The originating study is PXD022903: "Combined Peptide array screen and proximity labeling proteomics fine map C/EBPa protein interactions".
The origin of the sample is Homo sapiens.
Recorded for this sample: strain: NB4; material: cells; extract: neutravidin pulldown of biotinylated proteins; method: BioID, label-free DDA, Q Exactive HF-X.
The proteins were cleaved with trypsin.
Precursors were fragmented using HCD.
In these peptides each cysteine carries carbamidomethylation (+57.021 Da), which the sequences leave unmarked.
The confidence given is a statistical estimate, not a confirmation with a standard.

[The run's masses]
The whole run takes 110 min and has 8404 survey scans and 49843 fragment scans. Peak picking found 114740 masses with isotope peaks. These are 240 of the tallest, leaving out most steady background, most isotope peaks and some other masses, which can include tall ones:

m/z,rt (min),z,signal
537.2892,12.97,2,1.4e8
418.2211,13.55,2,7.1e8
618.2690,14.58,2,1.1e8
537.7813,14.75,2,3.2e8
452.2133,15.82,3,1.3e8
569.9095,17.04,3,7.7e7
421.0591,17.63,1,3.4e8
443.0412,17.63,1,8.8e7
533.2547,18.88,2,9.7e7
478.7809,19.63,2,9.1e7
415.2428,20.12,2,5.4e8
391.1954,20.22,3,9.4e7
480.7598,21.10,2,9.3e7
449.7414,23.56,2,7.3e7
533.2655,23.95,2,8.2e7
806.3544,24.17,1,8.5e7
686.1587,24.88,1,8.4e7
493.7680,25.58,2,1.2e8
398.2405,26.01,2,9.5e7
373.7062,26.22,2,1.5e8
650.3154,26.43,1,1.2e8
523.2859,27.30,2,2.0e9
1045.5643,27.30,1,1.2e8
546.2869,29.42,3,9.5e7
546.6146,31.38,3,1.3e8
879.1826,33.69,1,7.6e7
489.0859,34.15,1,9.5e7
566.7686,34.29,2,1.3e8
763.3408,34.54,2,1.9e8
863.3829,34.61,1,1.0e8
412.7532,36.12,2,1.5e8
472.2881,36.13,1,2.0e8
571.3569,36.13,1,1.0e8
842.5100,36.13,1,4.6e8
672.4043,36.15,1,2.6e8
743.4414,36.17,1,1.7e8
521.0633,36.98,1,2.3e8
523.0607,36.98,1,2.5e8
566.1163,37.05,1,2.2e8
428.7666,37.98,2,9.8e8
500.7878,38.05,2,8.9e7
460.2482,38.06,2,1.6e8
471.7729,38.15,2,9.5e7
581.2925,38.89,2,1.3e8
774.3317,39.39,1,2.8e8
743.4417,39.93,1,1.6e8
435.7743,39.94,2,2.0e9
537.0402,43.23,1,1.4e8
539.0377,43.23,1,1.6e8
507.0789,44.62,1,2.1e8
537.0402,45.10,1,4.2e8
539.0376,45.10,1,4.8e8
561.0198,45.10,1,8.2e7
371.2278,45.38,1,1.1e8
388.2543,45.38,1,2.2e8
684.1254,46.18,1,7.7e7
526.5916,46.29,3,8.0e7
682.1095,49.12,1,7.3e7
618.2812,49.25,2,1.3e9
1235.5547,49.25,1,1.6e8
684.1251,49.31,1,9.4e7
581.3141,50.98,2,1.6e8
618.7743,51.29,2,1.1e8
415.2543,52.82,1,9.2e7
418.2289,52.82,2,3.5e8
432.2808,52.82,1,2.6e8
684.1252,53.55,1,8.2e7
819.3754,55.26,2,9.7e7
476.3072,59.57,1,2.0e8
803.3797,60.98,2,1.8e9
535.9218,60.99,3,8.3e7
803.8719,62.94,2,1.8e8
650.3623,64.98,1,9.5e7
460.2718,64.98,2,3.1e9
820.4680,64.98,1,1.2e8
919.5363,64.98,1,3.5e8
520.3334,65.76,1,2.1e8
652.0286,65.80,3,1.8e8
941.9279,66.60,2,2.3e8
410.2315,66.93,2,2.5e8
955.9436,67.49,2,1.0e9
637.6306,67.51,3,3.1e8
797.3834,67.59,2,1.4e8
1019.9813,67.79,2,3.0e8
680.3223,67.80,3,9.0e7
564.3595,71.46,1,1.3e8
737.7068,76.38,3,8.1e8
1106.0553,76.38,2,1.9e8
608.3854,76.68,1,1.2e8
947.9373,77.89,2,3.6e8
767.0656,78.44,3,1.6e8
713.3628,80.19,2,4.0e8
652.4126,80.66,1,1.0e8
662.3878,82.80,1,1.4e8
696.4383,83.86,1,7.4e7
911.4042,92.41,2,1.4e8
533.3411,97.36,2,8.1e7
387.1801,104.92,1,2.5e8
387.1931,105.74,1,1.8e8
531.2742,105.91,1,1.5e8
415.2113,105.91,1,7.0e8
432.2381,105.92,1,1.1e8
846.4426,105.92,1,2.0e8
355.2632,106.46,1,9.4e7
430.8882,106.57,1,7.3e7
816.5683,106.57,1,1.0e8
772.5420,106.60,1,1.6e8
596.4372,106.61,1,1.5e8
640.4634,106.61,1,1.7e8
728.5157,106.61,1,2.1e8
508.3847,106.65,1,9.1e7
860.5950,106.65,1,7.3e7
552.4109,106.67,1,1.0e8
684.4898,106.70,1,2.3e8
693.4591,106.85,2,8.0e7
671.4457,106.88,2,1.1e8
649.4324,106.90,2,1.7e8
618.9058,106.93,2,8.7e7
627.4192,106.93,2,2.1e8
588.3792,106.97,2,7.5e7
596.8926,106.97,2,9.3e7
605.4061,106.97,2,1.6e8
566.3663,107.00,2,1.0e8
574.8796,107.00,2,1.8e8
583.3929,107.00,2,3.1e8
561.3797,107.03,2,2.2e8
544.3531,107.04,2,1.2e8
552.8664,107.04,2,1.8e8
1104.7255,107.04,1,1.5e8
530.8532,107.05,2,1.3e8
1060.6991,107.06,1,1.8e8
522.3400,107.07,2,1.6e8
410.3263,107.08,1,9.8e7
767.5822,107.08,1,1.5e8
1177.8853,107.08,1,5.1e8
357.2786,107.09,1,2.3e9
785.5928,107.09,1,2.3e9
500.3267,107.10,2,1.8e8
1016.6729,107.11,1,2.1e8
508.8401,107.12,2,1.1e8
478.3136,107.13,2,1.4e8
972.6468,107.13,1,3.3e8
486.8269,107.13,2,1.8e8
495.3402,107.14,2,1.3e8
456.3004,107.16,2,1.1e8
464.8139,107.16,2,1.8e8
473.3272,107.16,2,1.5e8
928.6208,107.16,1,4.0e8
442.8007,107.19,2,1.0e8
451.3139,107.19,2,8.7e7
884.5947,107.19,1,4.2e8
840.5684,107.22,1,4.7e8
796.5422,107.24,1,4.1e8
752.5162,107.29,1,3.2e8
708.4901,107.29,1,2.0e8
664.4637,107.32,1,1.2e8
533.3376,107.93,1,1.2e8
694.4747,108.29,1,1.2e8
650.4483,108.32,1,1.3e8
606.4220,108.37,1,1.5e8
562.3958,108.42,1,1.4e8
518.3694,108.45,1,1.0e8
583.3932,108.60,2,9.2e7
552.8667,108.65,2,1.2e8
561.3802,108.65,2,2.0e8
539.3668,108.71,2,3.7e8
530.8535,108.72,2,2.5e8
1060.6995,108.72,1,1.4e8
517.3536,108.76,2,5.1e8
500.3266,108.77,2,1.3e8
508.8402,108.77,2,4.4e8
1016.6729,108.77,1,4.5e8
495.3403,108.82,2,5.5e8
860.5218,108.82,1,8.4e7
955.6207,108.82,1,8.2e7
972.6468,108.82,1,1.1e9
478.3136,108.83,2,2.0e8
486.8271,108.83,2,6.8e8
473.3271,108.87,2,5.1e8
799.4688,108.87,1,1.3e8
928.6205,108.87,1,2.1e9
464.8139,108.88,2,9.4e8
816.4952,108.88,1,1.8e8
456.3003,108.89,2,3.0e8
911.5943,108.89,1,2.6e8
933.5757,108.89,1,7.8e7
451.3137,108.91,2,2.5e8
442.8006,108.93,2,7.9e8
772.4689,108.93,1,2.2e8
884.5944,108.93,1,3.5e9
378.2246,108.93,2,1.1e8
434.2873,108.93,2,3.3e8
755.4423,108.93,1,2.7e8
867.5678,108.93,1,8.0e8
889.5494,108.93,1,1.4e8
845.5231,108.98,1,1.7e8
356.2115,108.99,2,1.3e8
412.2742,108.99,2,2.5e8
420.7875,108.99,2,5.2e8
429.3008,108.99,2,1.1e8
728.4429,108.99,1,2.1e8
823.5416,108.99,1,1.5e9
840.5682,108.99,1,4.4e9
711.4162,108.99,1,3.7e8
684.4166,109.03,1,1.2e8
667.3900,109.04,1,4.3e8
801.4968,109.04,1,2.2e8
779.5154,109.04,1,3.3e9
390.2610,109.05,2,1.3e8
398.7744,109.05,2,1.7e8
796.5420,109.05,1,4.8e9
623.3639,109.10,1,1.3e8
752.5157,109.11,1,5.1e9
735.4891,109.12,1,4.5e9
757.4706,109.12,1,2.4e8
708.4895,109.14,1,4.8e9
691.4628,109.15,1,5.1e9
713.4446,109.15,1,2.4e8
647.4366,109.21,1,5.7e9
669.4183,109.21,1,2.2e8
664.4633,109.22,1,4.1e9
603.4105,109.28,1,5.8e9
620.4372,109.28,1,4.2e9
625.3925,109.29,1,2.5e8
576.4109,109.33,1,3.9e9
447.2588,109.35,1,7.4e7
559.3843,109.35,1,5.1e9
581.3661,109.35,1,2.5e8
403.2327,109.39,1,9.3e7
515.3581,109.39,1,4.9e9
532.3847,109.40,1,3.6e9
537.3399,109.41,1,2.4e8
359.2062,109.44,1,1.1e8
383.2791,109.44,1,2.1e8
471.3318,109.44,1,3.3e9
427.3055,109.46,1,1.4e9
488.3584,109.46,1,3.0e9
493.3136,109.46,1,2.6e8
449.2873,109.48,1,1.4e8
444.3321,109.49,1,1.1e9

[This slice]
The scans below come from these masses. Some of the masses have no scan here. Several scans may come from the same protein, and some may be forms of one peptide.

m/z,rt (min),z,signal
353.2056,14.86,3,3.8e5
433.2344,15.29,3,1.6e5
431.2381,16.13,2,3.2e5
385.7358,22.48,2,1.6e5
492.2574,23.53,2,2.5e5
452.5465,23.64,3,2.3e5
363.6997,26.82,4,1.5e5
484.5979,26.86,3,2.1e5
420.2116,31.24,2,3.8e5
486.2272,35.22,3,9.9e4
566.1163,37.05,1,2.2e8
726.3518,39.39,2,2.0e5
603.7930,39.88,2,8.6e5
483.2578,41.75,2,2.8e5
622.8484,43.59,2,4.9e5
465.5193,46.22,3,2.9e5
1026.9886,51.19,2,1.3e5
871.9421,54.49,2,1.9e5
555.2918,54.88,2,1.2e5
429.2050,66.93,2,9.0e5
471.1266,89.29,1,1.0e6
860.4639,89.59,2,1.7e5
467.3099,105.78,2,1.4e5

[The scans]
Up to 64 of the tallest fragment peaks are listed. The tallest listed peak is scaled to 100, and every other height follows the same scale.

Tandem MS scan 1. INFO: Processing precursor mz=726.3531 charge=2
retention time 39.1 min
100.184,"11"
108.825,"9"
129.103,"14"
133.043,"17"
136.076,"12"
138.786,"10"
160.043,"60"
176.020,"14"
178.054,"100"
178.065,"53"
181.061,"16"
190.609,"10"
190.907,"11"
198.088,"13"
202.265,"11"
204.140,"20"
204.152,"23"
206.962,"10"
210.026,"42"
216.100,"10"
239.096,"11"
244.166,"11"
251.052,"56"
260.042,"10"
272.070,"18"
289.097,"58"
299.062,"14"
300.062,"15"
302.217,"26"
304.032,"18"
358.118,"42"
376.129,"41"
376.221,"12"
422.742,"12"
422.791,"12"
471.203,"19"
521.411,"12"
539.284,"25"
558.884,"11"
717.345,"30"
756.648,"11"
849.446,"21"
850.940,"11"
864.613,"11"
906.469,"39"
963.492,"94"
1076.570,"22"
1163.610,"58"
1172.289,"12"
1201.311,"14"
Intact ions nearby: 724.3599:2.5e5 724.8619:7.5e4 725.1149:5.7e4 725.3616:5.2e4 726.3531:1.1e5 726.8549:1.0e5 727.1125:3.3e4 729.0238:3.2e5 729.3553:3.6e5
Fragment ions: 376.221 = y4; 539.284 = y5 +Y; 849.446 = y9; 906.469 = y10 +G; 963.492 = y11 +G; 1076.570 = y12 +L; 1163.610 = y13 +S; 289.097 = b2 +CQ; 376.129 = b3 +S; 129.103 = y1-H2O; 272.070 = b2-NH3; 358.118 = b3-H2O; 471.203 = b4-H2O; 133.043 = a1; 717.345 = precursor-H2O^2+; 198.088 = int(QS-H2O); 216.100 = int(QS); 136.076 = immonium Y
Candidate peptides:
  CQSLGGPAAAYATGK: very strong

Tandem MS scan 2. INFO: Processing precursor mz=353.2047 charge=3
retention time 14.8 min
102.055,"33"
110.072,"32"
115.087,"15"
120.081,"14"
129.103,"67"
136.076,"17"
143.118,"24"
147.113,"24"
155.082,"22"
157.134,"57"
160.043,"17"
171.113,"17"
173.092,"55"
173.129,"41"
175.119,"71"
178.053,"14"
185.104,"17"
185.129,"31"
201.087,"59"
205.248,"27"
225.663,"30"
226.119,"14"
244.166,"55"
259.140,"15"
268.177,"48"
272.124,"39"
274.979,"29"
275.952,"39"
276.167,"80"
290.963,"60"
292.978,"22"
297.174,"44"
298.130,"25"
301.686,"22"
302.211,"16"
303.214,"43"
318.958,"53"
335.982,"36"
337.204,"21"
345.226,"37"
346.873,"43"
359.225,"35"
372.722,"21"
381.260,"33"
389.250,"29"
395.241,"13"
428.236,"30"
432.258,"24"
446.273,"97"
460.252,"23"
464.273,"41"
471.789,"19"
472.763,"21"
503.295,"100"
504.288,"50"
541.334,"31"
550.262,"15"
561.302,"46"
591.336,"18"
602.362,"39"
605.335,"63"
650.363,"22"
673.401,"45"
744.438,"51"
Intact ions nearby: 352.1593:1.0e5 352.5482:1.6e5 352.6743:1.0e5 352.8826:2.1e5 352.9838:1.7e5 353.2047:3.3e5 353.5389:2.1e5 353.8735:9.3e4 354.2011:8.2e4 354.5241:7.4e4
Fragment ions: 175.119 = y1 +R; 303.214 = y2 +K; 432.258 = y3 +E; 503.295 = y4 +A; 602.362 = y5 +V; 301.686 = y5^2+; 673.401 = y6 +A; 337.204 = y6^2+; 744.438 = y7 +A; 372.722 = y7^2+; 472.763 = y9^2+ +AE; 185.129 = b2 +LA; 428.236 = y8-H2O^2+; 157.134 = a2; 272.124 = int(AEA); 102.055 = immonium E
Candidate peptides:
  LAEAAVAEKR: very strong

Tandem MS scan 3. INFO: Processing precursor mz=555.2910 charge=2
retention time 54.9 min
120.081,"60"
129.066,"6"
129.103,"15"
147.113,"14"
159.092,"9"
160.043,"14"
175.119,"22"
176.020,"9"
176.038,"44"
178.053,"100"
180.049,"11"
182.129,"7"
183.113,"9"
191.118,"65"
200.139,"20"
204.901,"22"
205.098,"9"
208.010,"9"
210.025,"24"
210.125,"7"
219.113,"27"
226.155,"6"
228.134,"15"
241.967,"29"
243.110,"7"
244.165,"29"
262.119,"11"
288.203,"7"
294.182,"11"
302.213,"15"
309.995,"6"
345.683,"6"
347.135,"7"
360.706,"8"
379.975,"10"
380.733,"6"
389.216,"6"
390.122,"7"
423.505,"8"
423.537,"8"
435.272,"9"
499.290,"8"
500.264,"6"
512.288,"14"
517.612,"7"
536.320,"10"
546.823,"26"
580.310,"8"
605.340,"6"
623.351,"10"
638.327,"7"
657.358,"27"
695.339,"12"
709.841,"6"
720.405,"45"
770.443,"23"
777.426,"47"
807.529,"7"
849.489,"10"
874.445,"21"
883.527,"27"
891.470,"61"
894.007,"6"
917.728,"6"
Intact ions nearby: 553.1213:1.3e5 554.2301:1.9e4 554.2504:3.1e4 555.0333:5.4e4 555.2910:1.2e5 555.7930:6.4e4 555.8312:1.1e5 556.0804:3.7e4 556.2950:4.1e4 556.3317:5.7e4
Fragment ions: 175.119 = y1 +R; 288.203 = y2 +I; 435.272 = y3 +F; 536.320 = y4 +T; 623.351 = y5 +S; 720.405 = y6 +P; 360.706 = y6^2+; 777.426 = y7 +G; 389.216 = y7^2+; 891.470 = y8 +N; 219.113 = b2 +AF; 605.340 = y5-H2O; 874.445 = y8-NH3; 191.118 = a2; 120.081 = immonium F
Candidate peptides:
  AFNGPSTFIR: very strong

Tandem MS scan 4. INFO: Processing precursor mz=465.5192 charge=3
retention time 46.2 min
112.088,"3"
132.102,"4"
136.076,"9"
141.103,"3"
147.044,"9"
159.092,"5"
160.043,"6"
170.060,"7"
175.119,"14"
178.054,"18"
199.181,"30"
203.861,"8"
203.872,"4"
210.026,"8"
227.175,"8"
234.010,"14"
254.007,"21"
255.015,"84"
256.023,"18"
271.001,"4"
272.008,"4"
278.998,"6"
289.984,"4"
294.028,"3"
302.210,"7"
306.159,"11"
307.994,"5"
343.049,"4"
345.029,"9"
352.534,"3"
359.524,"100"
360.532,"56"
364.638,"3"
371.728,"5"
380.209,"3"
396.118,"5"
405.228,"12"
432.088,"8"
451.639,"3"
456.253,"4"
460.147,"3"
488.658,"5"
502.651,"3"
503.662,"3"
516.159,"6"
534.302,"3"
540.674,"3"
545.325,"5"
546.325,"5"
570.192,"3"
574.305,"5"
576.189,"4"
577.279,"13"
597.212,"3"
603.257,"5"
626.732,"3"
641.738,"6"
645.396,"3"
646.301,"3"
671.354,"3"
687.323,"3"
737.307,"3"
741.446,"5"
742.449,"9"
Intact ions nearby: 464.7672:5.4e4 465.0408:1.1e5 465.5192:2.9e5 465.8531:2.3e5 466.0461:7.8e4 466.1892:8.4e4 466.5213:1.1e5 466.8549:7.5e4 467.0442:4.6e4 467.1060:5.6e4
Fragment ions: -
Candidate peptides: unknown

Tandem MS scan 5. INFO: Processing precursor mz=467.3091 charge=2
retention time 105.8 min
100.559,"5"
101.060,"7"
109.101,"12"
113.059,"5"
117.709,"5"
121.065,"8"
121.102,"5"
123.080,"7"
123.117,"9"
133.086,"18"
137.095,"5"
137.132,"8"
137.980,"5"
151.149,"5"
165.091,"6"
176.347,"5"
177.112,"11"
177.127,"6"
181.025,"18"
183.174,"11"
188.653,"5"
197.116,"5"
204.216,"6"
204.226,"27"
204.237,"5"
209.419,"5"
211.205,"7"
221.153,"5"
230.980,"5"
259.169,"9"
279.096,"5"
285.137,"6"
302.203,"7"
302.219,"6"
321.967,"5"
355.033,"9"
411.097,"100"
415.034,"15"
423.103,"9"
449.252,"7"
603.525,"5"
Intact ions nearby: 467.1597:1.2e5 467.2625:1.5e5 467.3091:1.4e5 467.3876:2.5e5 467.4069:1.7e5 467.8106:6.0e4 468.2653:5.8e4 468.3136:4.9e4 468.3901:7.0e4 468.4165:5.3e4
Fragment ions: -
Candidate peptides: no reliable match

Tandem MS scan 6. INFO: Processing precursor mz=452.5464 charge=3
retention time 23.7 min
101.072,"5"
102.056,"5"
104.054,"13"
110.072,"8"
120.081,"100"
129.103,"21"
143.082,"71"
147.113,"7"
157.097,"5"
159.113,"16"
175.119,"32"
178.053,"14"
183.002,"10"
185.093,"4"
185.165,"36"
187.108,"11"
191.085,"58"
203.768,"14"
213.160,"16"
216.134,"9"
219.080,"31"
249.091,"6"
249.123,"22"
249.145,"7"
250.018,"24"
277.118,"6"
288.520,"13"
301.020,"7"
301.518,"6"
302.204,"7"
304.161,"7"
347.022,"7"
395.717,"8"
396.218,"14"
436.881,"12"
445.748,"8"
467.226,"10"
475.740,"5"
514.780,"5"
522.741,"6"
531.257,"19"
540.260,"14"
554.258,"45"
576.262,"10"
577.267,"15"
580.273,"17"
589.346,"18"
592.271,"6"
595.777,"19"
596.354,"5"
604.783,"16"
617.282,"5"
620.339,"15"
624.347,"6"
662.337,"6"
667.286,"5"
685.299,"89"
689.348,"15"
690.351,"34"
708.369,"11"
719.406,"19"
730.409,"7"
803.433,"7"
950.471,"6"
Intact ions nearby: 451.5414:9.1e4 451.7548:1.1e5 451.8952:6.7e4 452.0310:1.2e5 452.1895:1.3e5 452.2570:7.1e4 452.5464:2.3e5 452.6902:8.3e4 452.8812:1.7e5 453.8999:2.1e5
Fragment ions: 175.119 = y1 +R; 304.161 = y2 +E; 580.273 = y4 +EF; 708.369 = y5 +K; 950.471 = y7 +NQ; 475.740 = y7^2+; 540.260 = y8^2+ +E; 604.783 = y9^2+ +E; 277.118 = b2 +FE; 690.351 = y5-H2O; 467.226 = y7-NH3^2+; 531.257 = y8-H2O^2+; 595.777 = y9-H2O^2+; 249.123 = a2; 101.072 = immonium Q; 102.056 = immonium E; 120.081 = immonium F
Candidate peptides:
  FEENQKEFER: very strong

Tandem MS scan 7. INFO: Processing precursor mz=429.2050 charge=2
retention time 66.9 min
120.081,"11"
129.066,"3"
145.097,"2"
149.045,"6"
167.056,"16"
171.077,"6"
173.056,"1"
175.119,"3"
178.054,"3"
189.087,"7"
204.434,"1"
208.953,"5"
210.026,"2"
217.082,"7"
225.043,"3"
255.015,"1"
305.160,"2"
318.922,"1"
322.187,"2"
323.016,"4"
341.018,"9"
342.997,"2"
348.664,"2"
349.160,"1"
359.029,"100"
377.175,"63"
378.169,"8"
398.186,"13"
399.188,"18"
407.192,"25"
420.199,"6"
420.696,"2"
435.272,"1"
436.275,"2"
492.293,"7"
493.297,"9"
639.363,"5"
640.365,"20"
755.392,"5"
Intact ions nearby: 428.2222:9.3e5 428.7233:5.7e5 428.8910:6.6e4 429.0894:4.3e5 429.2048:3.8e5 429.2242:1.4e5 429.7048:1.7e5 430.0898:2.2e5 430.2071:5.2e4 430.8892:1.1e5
Fragment ions: 175.119 = y1 +R; 322.187 = y2 +F; 435.272 = y3 +L; 492.293 = y4 +G; 305.160 = y2-NH3; 420.199 = precursor-H2O^2+; 420.696 = precursor-NH3^2+; 120.081 = immonium F
Candidate peptides:
  M[+15.9949]AM[+15.9949]GLFR: strong

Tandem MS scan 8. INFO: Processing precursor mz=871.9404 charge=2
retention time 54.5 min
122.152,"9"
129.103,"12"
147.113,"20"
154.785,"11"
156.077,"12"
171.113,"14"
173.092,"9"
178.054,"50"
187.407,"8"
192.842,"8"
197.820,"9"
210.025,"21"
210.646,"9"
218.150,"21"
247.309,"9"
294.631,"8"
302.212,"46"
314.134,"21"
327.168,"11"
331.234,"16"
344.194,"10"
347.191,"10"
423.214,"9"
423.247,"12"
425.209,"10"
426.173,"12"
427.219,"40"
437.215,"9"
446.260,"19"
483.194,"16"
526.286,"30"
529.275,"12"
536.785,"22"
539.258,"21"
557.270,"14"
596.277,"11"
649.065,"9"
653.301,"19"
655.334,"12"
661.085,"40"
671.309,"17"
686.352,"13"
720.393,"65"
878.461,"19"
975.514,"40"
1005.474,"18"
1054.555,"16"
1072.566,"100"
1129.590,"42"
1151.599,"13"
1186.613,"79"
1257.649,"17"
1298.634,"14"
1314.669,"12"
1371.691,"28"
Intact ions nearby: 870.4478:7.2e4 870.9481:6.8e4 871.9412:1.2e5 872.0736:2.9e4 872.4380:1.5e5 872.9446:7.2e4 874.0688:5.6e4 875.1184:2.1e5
Fragment ions: 147.113 = y1 +K; 218.150 = y2 +A; 331.234 = y3 +L; 720.393 = y6 +PYE; 878.461 = y8 +GT; 975.514 = y9 +P; 1072.566 = y10 +P; 536.785 = y10^2+; 1129.590 = y11 +G; 1186.613 = y12 +G; 1257.649 = y13 +A; 1314.669 = y14 +G; 1371.691 = y15 +G; 686.352 = y15^2+; 171.113 = b2 +GL; 557.270 = b8; 671.309 = b10 +GG; 129.103 = y1-H2O; 1054.555 = y10-H2O; 539.258 = b8-H2O; 596.277 = b9-H2O; 653.301 = b10-H2O; 1005.474 = b14-H2O; 529.275 = a8
Candidate peptides:
  GLGGSGGAGGPPGTPYELAK: very strong

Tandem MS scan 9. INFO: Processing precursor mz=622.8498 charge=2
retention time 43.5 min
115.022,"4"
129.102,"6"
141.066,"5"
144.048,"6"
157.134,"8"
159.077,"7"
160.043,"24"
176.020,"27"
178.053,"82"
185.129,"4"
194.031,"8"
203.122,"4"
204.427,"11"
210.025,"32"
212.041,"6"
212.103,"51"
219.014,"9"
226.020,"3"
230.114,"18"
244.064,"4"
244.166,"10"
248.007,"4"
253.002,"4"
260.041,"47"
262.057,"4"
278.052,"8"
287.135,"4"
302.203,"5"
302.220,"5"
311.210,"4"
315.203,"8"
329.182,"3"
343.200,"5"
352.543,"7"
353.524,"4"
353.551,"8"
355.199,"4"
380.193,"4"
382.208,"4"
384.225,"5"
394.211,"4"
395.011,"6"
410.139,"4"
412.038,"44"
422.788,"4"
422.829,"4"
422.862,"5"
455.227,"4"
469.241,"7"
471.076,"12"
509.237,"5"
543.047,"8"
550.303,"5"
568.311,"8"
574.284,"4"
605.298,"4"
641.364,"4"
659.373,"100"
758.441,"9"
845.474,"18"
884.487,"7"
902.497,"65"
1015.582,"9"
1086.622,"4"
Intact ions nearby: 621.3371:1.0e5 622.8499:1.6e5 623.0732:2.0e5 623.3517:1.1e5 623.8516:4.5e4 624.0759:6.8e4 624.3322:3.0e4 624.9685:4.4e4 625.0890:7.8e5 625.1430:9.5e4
Fragment ions: 659.373 = y7; 758.441 = y8 +V; 845.474 = y9 +S; 902.497 = y10 +G; 1015.582 = y11 +L; 1086.622 = y12 +A; 159.077 = b2 +GT; 230.114 = b3 +A; 343.200 = b4 +L; 129.102 = y1-H2O; 641.364 = y7-H2O; 884.487 = y10-H2O; 141.066 = b2-H2O; 212.103 = b3-H2O; 382.208 = b5-H2O; 469.241 = b6-H2O; 568.311 = b7-H2O; 315.203 = a4; 329.182 = int(ALGS)
Candidate peptides:
  GTALGSVPGGSITK: strong

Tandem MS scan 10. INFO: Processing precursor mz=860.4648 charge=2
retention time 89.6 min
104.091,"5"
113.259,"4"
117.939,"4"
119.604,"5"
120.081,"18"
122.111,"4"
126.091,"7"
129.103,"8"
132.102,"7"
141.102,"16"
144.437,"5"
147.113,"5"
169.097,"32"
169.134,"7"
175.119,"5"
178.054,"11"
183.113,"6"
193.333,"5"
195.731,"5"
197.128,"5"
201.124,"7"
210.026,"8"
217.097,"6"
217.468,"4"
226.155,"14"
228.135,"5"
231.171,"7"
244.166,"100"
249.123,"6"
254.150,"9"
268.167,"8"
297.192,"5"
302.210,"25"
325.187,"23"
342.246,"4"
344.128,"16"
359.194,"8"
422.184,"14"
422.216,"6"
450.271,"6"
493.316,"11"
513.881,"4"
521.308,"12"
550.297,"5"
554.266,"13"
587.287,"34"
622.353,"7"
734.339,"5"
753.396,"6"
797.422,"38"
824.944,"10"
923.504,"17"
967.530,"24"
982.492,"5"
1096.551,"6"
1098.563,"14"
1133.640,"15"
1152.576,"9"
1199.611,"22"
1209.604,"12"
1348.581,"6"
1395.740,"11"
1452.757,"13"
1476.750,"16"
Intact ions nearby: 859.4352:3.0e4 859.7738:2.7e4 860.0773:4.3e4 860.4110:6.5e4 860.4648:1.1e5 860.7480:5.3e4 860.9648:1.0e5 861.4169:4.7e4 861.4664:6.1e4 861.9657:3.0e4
Fragment ions: 147.113 = y1 +K; 244.166 = y2 +P; 359.194 = y3 +D; 587.287 = y5 +PM; 797.422 = y7 +PL; 967.530 = y9 +GL; 1098.563 = y10 +M; 1199.611 = y11 +T; 1395.740 = y13 +PV; 1452.757 = y14 +G; 824.944 = y16^2+ +PV; 169.097 = b2 +AP; 268.167 = b3 +V; 325.187 = b4 +G; 521.308 = b6 +PV; 622.353 = b7 +T; 753.396 = b8 +M; 923.504 = b10 +GL; 1133.640 = b12 +PL; 1476.750 = b15 +PMD; 129.103 = y1-H2O; 226.155 = y2-H2O; 141.102 = a2; 297.192 = a4; 493.316 = a6; 169.134 = int(PV-CO); 183.113 = int(VT-H2O); 197.128 = int(PV); 201.124 = int(VT); 254.150 = int(PVG); 344.128 = int(PMD); 450.271 = int(PVGPV); 554.266 = int(PLPMD)
Candidate peptides:
  APVGPVTMGLPLPMDPK: very strong

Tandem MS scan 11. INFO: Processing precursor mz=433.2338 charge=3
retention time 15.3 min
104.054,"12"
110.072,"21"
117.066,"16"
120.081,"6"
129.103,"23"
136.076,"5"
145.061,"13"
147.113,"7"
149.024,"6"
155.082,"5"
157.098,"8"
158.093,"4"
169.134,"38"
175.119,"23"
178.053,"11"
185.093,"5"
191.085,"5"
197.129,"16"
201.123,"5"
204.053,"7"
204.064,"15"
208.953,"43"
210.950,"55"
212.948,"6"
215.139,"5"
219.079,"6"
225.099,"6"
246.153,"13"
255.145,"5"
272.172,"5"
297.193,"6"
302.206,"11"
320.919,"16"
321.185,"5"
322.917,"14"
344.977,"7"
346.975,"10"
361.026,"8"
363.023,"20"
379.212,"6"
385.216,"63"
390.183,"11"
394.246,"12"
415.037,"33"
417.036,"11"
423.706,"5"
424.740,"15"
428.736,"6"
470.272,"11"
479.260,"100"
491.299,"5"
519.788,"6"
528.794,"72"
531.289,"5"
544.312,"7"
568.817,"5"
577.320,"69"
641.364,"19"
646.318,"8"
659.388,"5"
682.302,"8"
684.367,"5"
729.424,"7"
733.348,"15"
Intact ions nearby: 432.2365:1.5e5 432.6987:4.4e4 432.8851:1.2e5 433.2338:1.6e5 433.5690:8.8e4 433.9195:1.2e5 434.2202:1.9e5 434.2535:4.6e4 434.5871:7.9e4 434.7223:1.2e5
Fragment ions: 175.119 = y1 +R; 272.172 = y2 +P; 470.272 = y4 +PT; 428.736 = y7^2+ +TRE; 479.260 = y8^2+ +T; 528.794 = y9^2+ +V; 577.320 = y10^2+ +P; 385.216 = y10^3+; 145.061 = b2 +GS; 158.093 = y1-NH3; 255.145 = y2-NH3; 519.788 = y9-H2O^2+; 117.066 = a2; 684.367 = int(PVTTRE)
Candidate peptides:
  GSPVTTREPTPR: very strong

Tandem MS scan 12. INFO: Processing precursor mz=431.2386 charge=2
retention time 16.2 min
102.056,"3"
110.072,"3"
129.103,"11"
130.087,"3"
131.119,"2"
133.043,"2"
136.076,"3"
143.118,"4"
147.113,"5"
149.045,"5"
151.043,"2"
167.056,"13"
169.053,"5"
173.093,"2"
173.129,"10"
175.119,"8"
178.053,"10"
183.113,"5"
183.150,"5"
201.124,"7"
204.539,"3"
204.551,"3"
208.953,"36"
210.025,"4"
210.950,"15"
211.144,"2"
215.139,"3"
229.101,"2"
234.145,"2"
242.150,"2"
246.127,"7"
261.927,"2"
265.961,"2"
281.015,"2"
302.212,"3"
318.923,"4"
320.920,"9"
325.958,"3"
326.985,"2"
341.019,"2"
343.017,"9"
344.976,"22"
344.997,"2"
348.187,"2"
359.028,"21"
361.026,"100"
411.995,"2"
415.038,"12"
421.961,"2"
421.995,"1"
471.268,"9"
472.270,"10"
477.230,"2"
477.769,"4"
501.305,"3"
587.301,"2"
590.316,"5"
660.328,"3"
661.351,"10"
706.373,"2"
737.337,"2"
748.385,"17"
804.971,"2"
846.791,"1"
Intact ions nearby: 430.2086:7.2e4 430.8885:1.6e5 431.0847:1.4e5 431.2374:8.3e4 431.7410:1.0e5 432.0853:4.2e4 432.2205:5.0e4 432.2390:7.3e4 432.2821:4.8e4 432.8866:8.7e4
Fragment ions: 147.113 = y1 +K; 234.145 = y2 +S; 348.187 = y3 +N; 477.230 = y4 +E; 590.316 = y5 +L; 661.351 = y6 +A; 748.385 = y7 +S; 201.124 = b2 +IS; 129.103 = y1-H2O; 130.087 = y1-NH3; 183.113 = b2-H2O; 173.129 = a2; 102.056 = immonium E
Candidate peptides:
  ISALENSK: strong

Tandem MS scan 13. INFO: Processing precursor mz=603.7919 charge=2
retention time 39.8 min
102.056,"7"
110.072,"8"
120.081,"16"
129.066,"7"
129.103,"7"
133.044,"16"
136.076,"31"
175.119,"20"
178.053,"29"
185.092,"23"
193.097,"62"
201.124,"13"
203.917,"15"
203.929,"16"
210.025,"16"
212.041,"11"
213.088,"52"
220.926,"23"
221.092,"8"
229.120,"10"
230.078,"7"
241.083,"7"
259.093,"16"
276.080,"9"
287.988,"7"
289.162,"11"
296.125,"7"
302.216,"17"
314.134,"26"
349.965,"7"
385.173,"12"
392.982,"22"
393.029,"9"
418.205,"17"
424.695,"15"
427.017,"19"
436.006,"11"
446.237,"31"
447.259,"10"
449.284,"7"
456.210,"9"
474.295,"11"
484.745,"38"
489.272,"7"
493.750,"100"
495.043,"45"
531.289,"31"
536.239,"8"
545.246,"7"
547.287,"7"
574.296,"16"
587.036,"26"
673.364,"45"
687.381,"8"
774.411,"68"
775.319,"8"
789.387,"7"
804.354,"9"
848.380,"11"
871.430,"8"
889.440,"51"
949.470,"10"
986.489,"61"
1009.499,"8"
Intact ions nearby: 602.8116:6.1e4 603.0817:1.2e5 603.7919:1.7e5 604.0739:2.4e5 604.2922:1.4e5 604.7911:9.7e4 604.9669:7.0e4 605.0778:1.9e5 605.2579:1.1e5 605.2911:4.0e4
Fragment ions: 175.119 = y1 +R; 289.162 = y2 +N; 418.205 = y3 +E; 531.289 = y4 +L; 673.364 = y6 +AA; 774.411 = y7 +T; 889.440 = y8 +D; 986.489 = y9 +P; 493.750 = y9^2+; 221.092 = b2 +GY; 871.430 = y8-H2O; 484.745 = y9-H2O^2+; 193.097 = a2; 185.092 = int(PD-CO); 213.088 = int(PD); 296.125 = int(PDT-H2O); 314.134 = int(PDT); 385.173 = int(PDTA); 456.210 = int(PDTAA); 102.056 = immonium E; 136.076 = immonium Y
Candidate peptides:
  GYPDTAALENR: very strong

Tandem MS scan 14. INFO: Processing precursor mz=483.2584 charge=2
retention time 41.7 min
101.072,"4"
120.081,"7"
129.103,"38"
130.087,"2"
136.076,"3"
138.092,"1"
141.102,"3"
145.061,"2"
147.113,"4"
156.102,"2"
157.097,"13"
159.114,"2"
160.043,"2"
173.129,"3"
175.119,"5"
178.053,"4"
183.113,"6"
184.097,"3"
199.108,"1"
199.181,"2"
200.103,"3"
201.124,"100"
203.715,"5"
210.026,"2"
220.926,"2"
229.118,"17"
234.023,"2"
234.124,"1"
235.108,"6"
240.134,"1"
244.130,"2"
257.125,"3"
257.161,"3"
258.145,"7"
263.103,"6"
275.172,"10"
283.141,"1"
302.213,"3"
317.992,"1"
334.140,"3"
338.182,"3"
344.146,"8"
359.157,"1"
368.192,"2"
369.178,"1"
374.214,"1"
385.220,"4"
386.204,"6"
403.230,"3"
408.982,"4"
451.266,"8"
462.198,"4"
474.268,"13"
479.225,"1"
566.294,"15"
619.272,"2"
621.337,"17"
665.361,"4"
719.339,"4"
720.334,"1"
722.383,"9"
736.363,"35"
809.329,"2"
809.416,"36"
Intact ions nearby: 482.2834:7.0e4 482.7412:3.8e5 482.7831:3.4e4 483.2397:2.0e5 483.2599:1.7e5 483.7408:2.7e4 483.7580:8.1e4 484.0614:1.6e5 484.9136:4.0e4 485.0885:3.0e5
Fragment ions: 175.119 = y1 +R; 338.182 = y2 +Y; 451.266 = y3 +L; 566.294 = y4 +D; 665.361 = y5 +V; 722.383 = y6 +G; 809.416 = y7 +S; 157.097 = b2 +GV; 244.130 = b3 +S; 283.141 = b4-H2O; 129.103 = a2; 359.157 = int(SGVD); 136.076 = immonium Y
Candidate peptides:
  GVSGVDLYR: very strong
Probably mixed in: DLDFAQQK [z=2] - 147.113 = y1; 229.118 = b2; 275.172 = y2; 344.146 = b3; 403.230 = y3; 474.268 = y4; 621.337 = y5; 736.363 = y6

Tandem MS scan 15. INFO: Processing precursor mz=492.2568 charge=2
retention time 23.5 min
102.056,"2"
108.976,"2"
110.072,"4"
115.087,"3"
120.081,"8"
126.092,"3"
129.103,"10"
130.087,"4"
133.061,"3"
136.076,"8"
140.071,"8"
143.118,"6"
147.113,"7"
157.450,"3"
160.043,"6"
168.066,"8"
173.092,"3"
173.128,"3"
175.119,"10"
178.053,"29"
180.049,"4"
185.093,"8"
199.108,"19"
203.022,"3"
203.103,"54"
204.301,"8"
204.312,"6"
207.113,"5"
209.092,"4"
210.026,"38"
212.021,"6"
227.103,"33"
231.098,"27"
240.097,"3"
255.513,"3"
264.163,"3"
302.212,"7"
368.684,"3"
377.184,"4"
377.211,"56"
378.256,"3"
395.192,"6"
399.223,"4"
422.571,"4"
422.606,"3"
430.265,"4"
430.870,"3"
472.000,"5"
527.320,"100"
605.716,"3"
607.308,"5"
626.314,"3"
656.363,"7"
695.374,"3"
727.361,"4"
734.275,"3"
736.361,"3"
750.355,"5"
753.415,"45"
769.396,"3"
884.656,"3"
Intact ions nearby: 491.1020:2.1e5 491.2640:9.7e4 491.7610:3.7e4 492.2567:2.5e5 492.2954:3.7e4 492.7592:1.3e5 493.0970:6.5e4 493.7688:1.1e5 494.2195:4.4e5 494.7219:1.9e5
Fragment ions: 147.113 = y1 +K; 430.265 = y4 +PSV; 527.320 = y5 +P; 264.163 = y5^2+; 656.363 = y6 +E; 753.415 = y7 +P; 377.211 = y7^2+; 231.098 = b2 +TE; 129.103 = y1-H2O; 130.087 = y1-NH3; 203.103 = a2; 185.093 = int(PS); 199.108 = int(EP-CO); 209.092 = int(EP-H2O); 227.103 = int(EP); 607.308 = int(PEPPSV); 102.056 = immonium E
Candidate peptides:
  TEPEPPSVK: very strong

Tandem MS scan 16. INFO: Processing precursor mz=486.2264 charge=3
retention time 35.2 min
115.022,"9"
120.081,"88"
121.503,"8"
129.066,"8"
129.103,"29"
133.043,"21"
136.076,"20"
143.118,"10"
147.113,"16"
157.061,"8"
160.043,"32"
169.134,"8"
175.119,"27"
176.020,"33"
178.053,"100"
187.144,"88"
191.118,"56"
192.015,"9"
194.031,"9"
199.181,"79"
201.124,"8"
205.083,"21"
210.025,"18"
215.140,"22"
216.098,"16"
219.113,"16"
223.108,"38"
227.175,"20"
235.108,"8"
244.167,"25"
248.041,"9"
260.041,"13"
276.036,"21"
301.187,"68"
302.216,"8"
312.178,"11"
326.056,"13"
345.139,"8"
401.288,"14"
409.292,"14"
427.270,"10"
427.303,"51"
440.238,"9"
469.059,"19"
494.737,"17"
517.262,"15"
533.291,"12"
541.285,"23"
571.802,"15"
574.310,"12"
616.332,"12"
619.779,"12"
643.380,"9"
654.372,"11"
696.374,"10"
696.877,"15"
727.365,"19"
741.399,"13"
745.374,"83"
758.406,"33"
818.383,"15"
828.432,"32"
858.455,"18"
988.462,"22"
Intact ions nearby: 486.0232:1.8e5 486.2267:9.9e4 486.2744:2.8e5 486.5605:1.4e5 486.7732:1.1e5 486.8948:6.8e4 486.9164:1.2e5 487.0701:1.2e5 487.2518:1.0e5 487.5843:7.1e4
Fragment ions: 175.119 = y1 +R; 312.178 = y2 +H; 440.238 = y3 +Q; 541.285 = y4 +T; 654.372 = y5 +L; 741.399 = y6 +S; 828.432 = y7 +S; 988.462 = y8 +C; 494.737 = y8^2+; 619.779 = y10^2+ +SY; 219.113 = b2 +AF; 191.118 = a2; 120.081 = immonium F; 133.043 = immonium C(cam); 136.076 = immonium Y
Candidate peptides:
  AFSYCSSLTQHR: very strong
Probably mixed in: IIEVGDTPK [z=2] - 147.113 = y1; 227.175 = b2; 244.167 = y2; 517.262 = y5; 616.332 = y6; 745.374 = y7; 858.455 = y8

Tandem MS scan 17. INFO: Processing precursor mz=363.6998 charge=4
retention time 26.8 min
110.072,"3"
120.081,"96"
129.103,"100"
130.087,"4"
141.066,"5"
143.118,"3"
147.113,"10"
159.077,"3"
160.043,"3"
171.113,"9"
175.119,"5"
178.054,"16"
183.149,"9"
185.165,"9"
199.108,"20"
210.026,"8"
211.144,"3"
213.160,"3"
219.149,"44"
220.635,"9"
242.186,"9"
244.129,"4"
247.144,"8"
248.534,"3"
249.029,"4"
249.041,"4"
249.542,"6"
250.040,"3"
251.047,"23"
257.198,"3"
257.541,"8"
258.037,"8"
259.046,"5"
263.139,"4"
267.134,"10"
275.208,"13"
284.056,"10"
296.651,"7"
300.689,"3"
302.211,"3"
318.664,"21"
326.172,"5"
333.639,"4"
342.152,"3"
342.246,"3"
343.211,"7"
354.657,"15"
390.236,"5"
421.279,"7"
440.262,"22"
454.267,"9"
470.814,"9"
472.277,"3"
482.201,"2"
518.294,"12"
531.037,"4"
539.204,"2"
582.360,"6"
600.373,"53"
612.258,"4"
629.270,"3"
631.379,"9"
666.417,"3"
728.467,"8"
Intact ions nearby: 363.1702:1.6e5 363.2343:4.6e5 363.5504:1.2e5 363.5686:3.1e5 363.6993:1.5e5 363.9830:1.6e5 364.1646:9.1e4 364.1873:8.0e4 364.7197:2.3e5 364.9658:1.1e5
Fragment ions: 175.119 = y1 +R; 343.211 = y3 +PA; 440.262 = y4 +P; 220.635 = y4^2+; 482.201 = b5; 159.077 = a2; 110.072 = immonium H; 120.081 = immonium F
Candidate peptides:
  ADTGHAFLAKPPAR: strong

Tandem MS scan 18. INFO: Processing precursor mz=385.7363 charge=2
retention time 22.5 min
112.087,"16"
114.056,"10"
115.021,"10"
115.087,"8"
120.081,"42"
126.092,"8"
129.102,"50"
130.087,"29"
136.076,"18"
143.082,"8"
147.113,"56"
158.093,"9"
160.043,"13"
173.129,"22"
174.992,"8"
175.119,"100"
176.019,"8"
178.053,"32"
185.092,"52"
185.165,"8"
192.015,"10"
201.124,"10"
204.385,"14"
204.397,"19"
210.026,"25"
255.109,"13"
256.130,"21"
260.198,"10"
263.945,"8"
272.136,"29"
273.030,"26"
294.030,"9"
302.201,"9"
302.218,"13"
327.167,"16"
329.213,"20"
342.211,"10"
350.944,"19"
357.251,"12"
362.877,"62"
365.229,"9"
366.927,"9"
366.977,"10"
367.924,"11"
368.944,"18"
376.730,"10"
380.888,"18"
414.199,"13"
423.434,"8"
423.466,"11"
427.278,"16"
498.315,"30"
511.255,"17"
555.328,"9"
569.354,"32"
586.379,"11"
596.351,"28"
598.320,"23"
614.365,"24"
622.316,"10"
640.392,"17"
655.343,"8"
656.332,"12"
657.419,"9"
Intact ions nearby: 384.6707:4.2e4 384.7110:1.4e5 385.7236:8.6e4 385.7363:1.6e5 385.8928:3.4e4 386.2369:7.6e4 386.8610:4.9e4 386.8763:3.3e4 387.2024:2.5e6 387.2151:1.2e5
Fragment ions: 175.119 = y1 +R; 586.379 = y5; 657.419 = y6 +A; 329.213 = y6^2+; 114.056 = b1 +[+42.0106]-A; 185.092 = b2 +A; 256.130 = b3 +A; 327.167 = b4 +A; 596.351 = b6 +LR; 158.093 = y1-NH3; 427.278 = y3-NH3; 498.315 = y4-NH3; 569.354 = y5-NH3; 640.392 = y6-NH3; 376.730 = precursor-H2O^2+; 112.087 = immonium R-NH3
Candidate peptides:
  [+42.0106]-AAAALRR: very strong

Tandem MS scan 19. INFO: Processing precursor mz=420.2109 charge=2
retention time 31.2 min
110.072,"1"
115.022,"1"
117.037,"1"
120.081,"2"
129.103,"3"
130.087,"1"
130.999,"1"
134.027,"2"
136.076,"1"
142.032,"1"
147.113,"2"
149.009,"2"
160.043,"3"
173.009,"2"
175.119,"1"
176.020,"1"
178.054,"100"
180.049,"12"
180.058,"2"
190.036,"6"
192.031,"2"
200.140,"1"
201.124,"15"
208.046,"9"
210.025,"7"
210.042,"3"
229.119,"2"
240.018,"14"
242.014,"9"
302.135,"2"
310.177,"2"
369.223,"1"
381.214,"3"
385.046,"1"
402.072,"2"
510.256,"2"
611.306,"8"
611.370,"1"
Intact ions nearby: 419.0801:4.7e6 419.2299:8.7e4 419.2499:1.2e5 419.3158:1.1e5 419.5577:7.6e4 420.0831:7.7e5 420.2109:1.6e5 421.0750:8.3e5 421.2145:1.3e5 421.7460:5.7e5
Fragment ions: 147.113 = y1 +K; 310.177 = y2 +Y; 381.214 = y3 +A; 510.256 = y4 +E; 611.306 = y5 +T; 229.119 = b2 +DL; 129.103 = y1-H2O; 130.087 = y1-NH3; 201.124 = a2; 136.076 = immonium Y
Candidate peptides:
  DLTEAYK: very strong

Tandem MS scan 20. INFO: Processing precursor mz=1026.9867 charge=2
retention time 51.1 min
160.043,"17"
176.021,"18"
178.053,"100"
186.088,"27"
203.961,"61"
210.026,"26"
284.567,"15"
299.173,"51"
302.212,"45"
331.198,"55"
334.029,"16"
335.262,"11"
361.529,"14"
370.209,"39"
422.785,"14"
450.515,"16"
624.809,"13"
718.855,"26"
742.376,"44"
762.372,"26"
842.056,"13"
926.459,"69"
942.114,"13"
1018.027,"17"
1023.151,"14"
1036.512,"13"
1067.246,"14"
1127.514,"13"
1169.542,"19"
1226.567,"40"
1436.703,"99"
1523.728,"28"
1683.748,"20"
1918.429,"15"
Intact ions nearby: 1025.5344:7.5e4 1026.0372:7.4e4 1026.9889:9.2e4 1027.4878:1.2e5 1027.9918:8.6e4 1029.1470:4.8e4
Fragment ions: 331.198 = y3 +PSK; 742.376 = y8; 926.459 = y10 +PS; 1169.542 = y13 +GGE; 1226.567 = y14 +G; 1436.703 = y16 +PL; 718.855 = y16^2+; 1523.728 = y17 +S; 762.372 = y17^2+; 186.088 = b2 +AN; 299.173 = b3 +L; 370.209 = b4 +A; 1127.514 = b12
Candidate peptides:
  ANLACSPLGGGEPSPGAGEPSK: strong

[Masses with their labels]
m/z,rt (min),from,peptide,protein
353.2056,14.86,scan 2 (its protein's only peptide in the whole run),LAEAAVAEKR,INTS1 (rests on one peptide)
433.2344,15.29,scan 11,GSPVTTREPTPR,NCOR2
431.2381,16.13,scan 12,ISALENSK,TLK2
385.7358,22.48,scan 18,[+42.0106]-AAAALRR,NUP214 (or a close relative)
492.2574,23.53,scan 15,TEPEPPSVK,POLD3
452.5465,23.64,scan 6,FEENQKEFER,CRNKL1
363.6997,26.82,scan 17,ADTGHAFLAKPPAR,NCOR2
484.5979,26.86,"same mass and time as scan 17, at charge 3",ADTGHAFLAKPPAR,NCOR2
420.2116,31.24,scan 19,DLTEAYK,NCOR2
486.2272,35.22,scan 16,AFSYCSSLTQHR,ZNF184
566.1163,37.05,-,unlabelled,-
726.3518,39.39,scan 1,CQSLGGPAAAYATGK,PRR12
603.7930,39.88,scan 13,GYPDTAALENR,NCOR2
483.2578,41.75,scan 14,GVSGVDLYR,NCOR2
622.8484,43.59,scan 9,GTALGSVPGGSITK,NCOR2
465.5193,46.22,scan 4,unlabelled,-
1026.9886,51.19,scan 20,ANLACSPLGGGEPSPGAGEPSK,PRR12
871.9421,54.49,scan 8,GLGGSGGAGGPPGTPYELAK,PRR12
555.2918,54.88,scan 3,AFNGPSTFIR,ZNF184
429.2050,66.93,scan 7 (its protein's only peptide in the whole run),M[+15.9949]AM[+15.9949]GLFR,ITPRIP (rests on one peptide)
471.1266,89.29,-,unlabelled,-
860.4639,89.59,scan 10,APVGPVTMGLPLPMDPK,NCOR2
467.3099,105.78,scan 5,unlabelled,-

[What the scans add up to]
- Scans 1, 8 and 20: 3 peptides of Proline-rich protein 12 (PRR12, Q9ULL5). These scans cover residues 327-348, 417-431 and 673-692 of its 2036 residues.
- Scans 3 and 16: 2 peptides of Zinc finger protein 184 (ZNF184, Q99676). These scans cover residues 398-407 and 482-493 of its 751 residues.
- Scans 9, 10, 11, 13, 14, 17 and 19: 7 peptides of Nuclear receptor corepressor 2 (NCOR2, Q9Y618). These scans cover residues 1143-1159, 1197-1210, 1392-1398, 1557-1568, 1617-1625, 1672-1682 and 1950-1963 of its 2514 residues.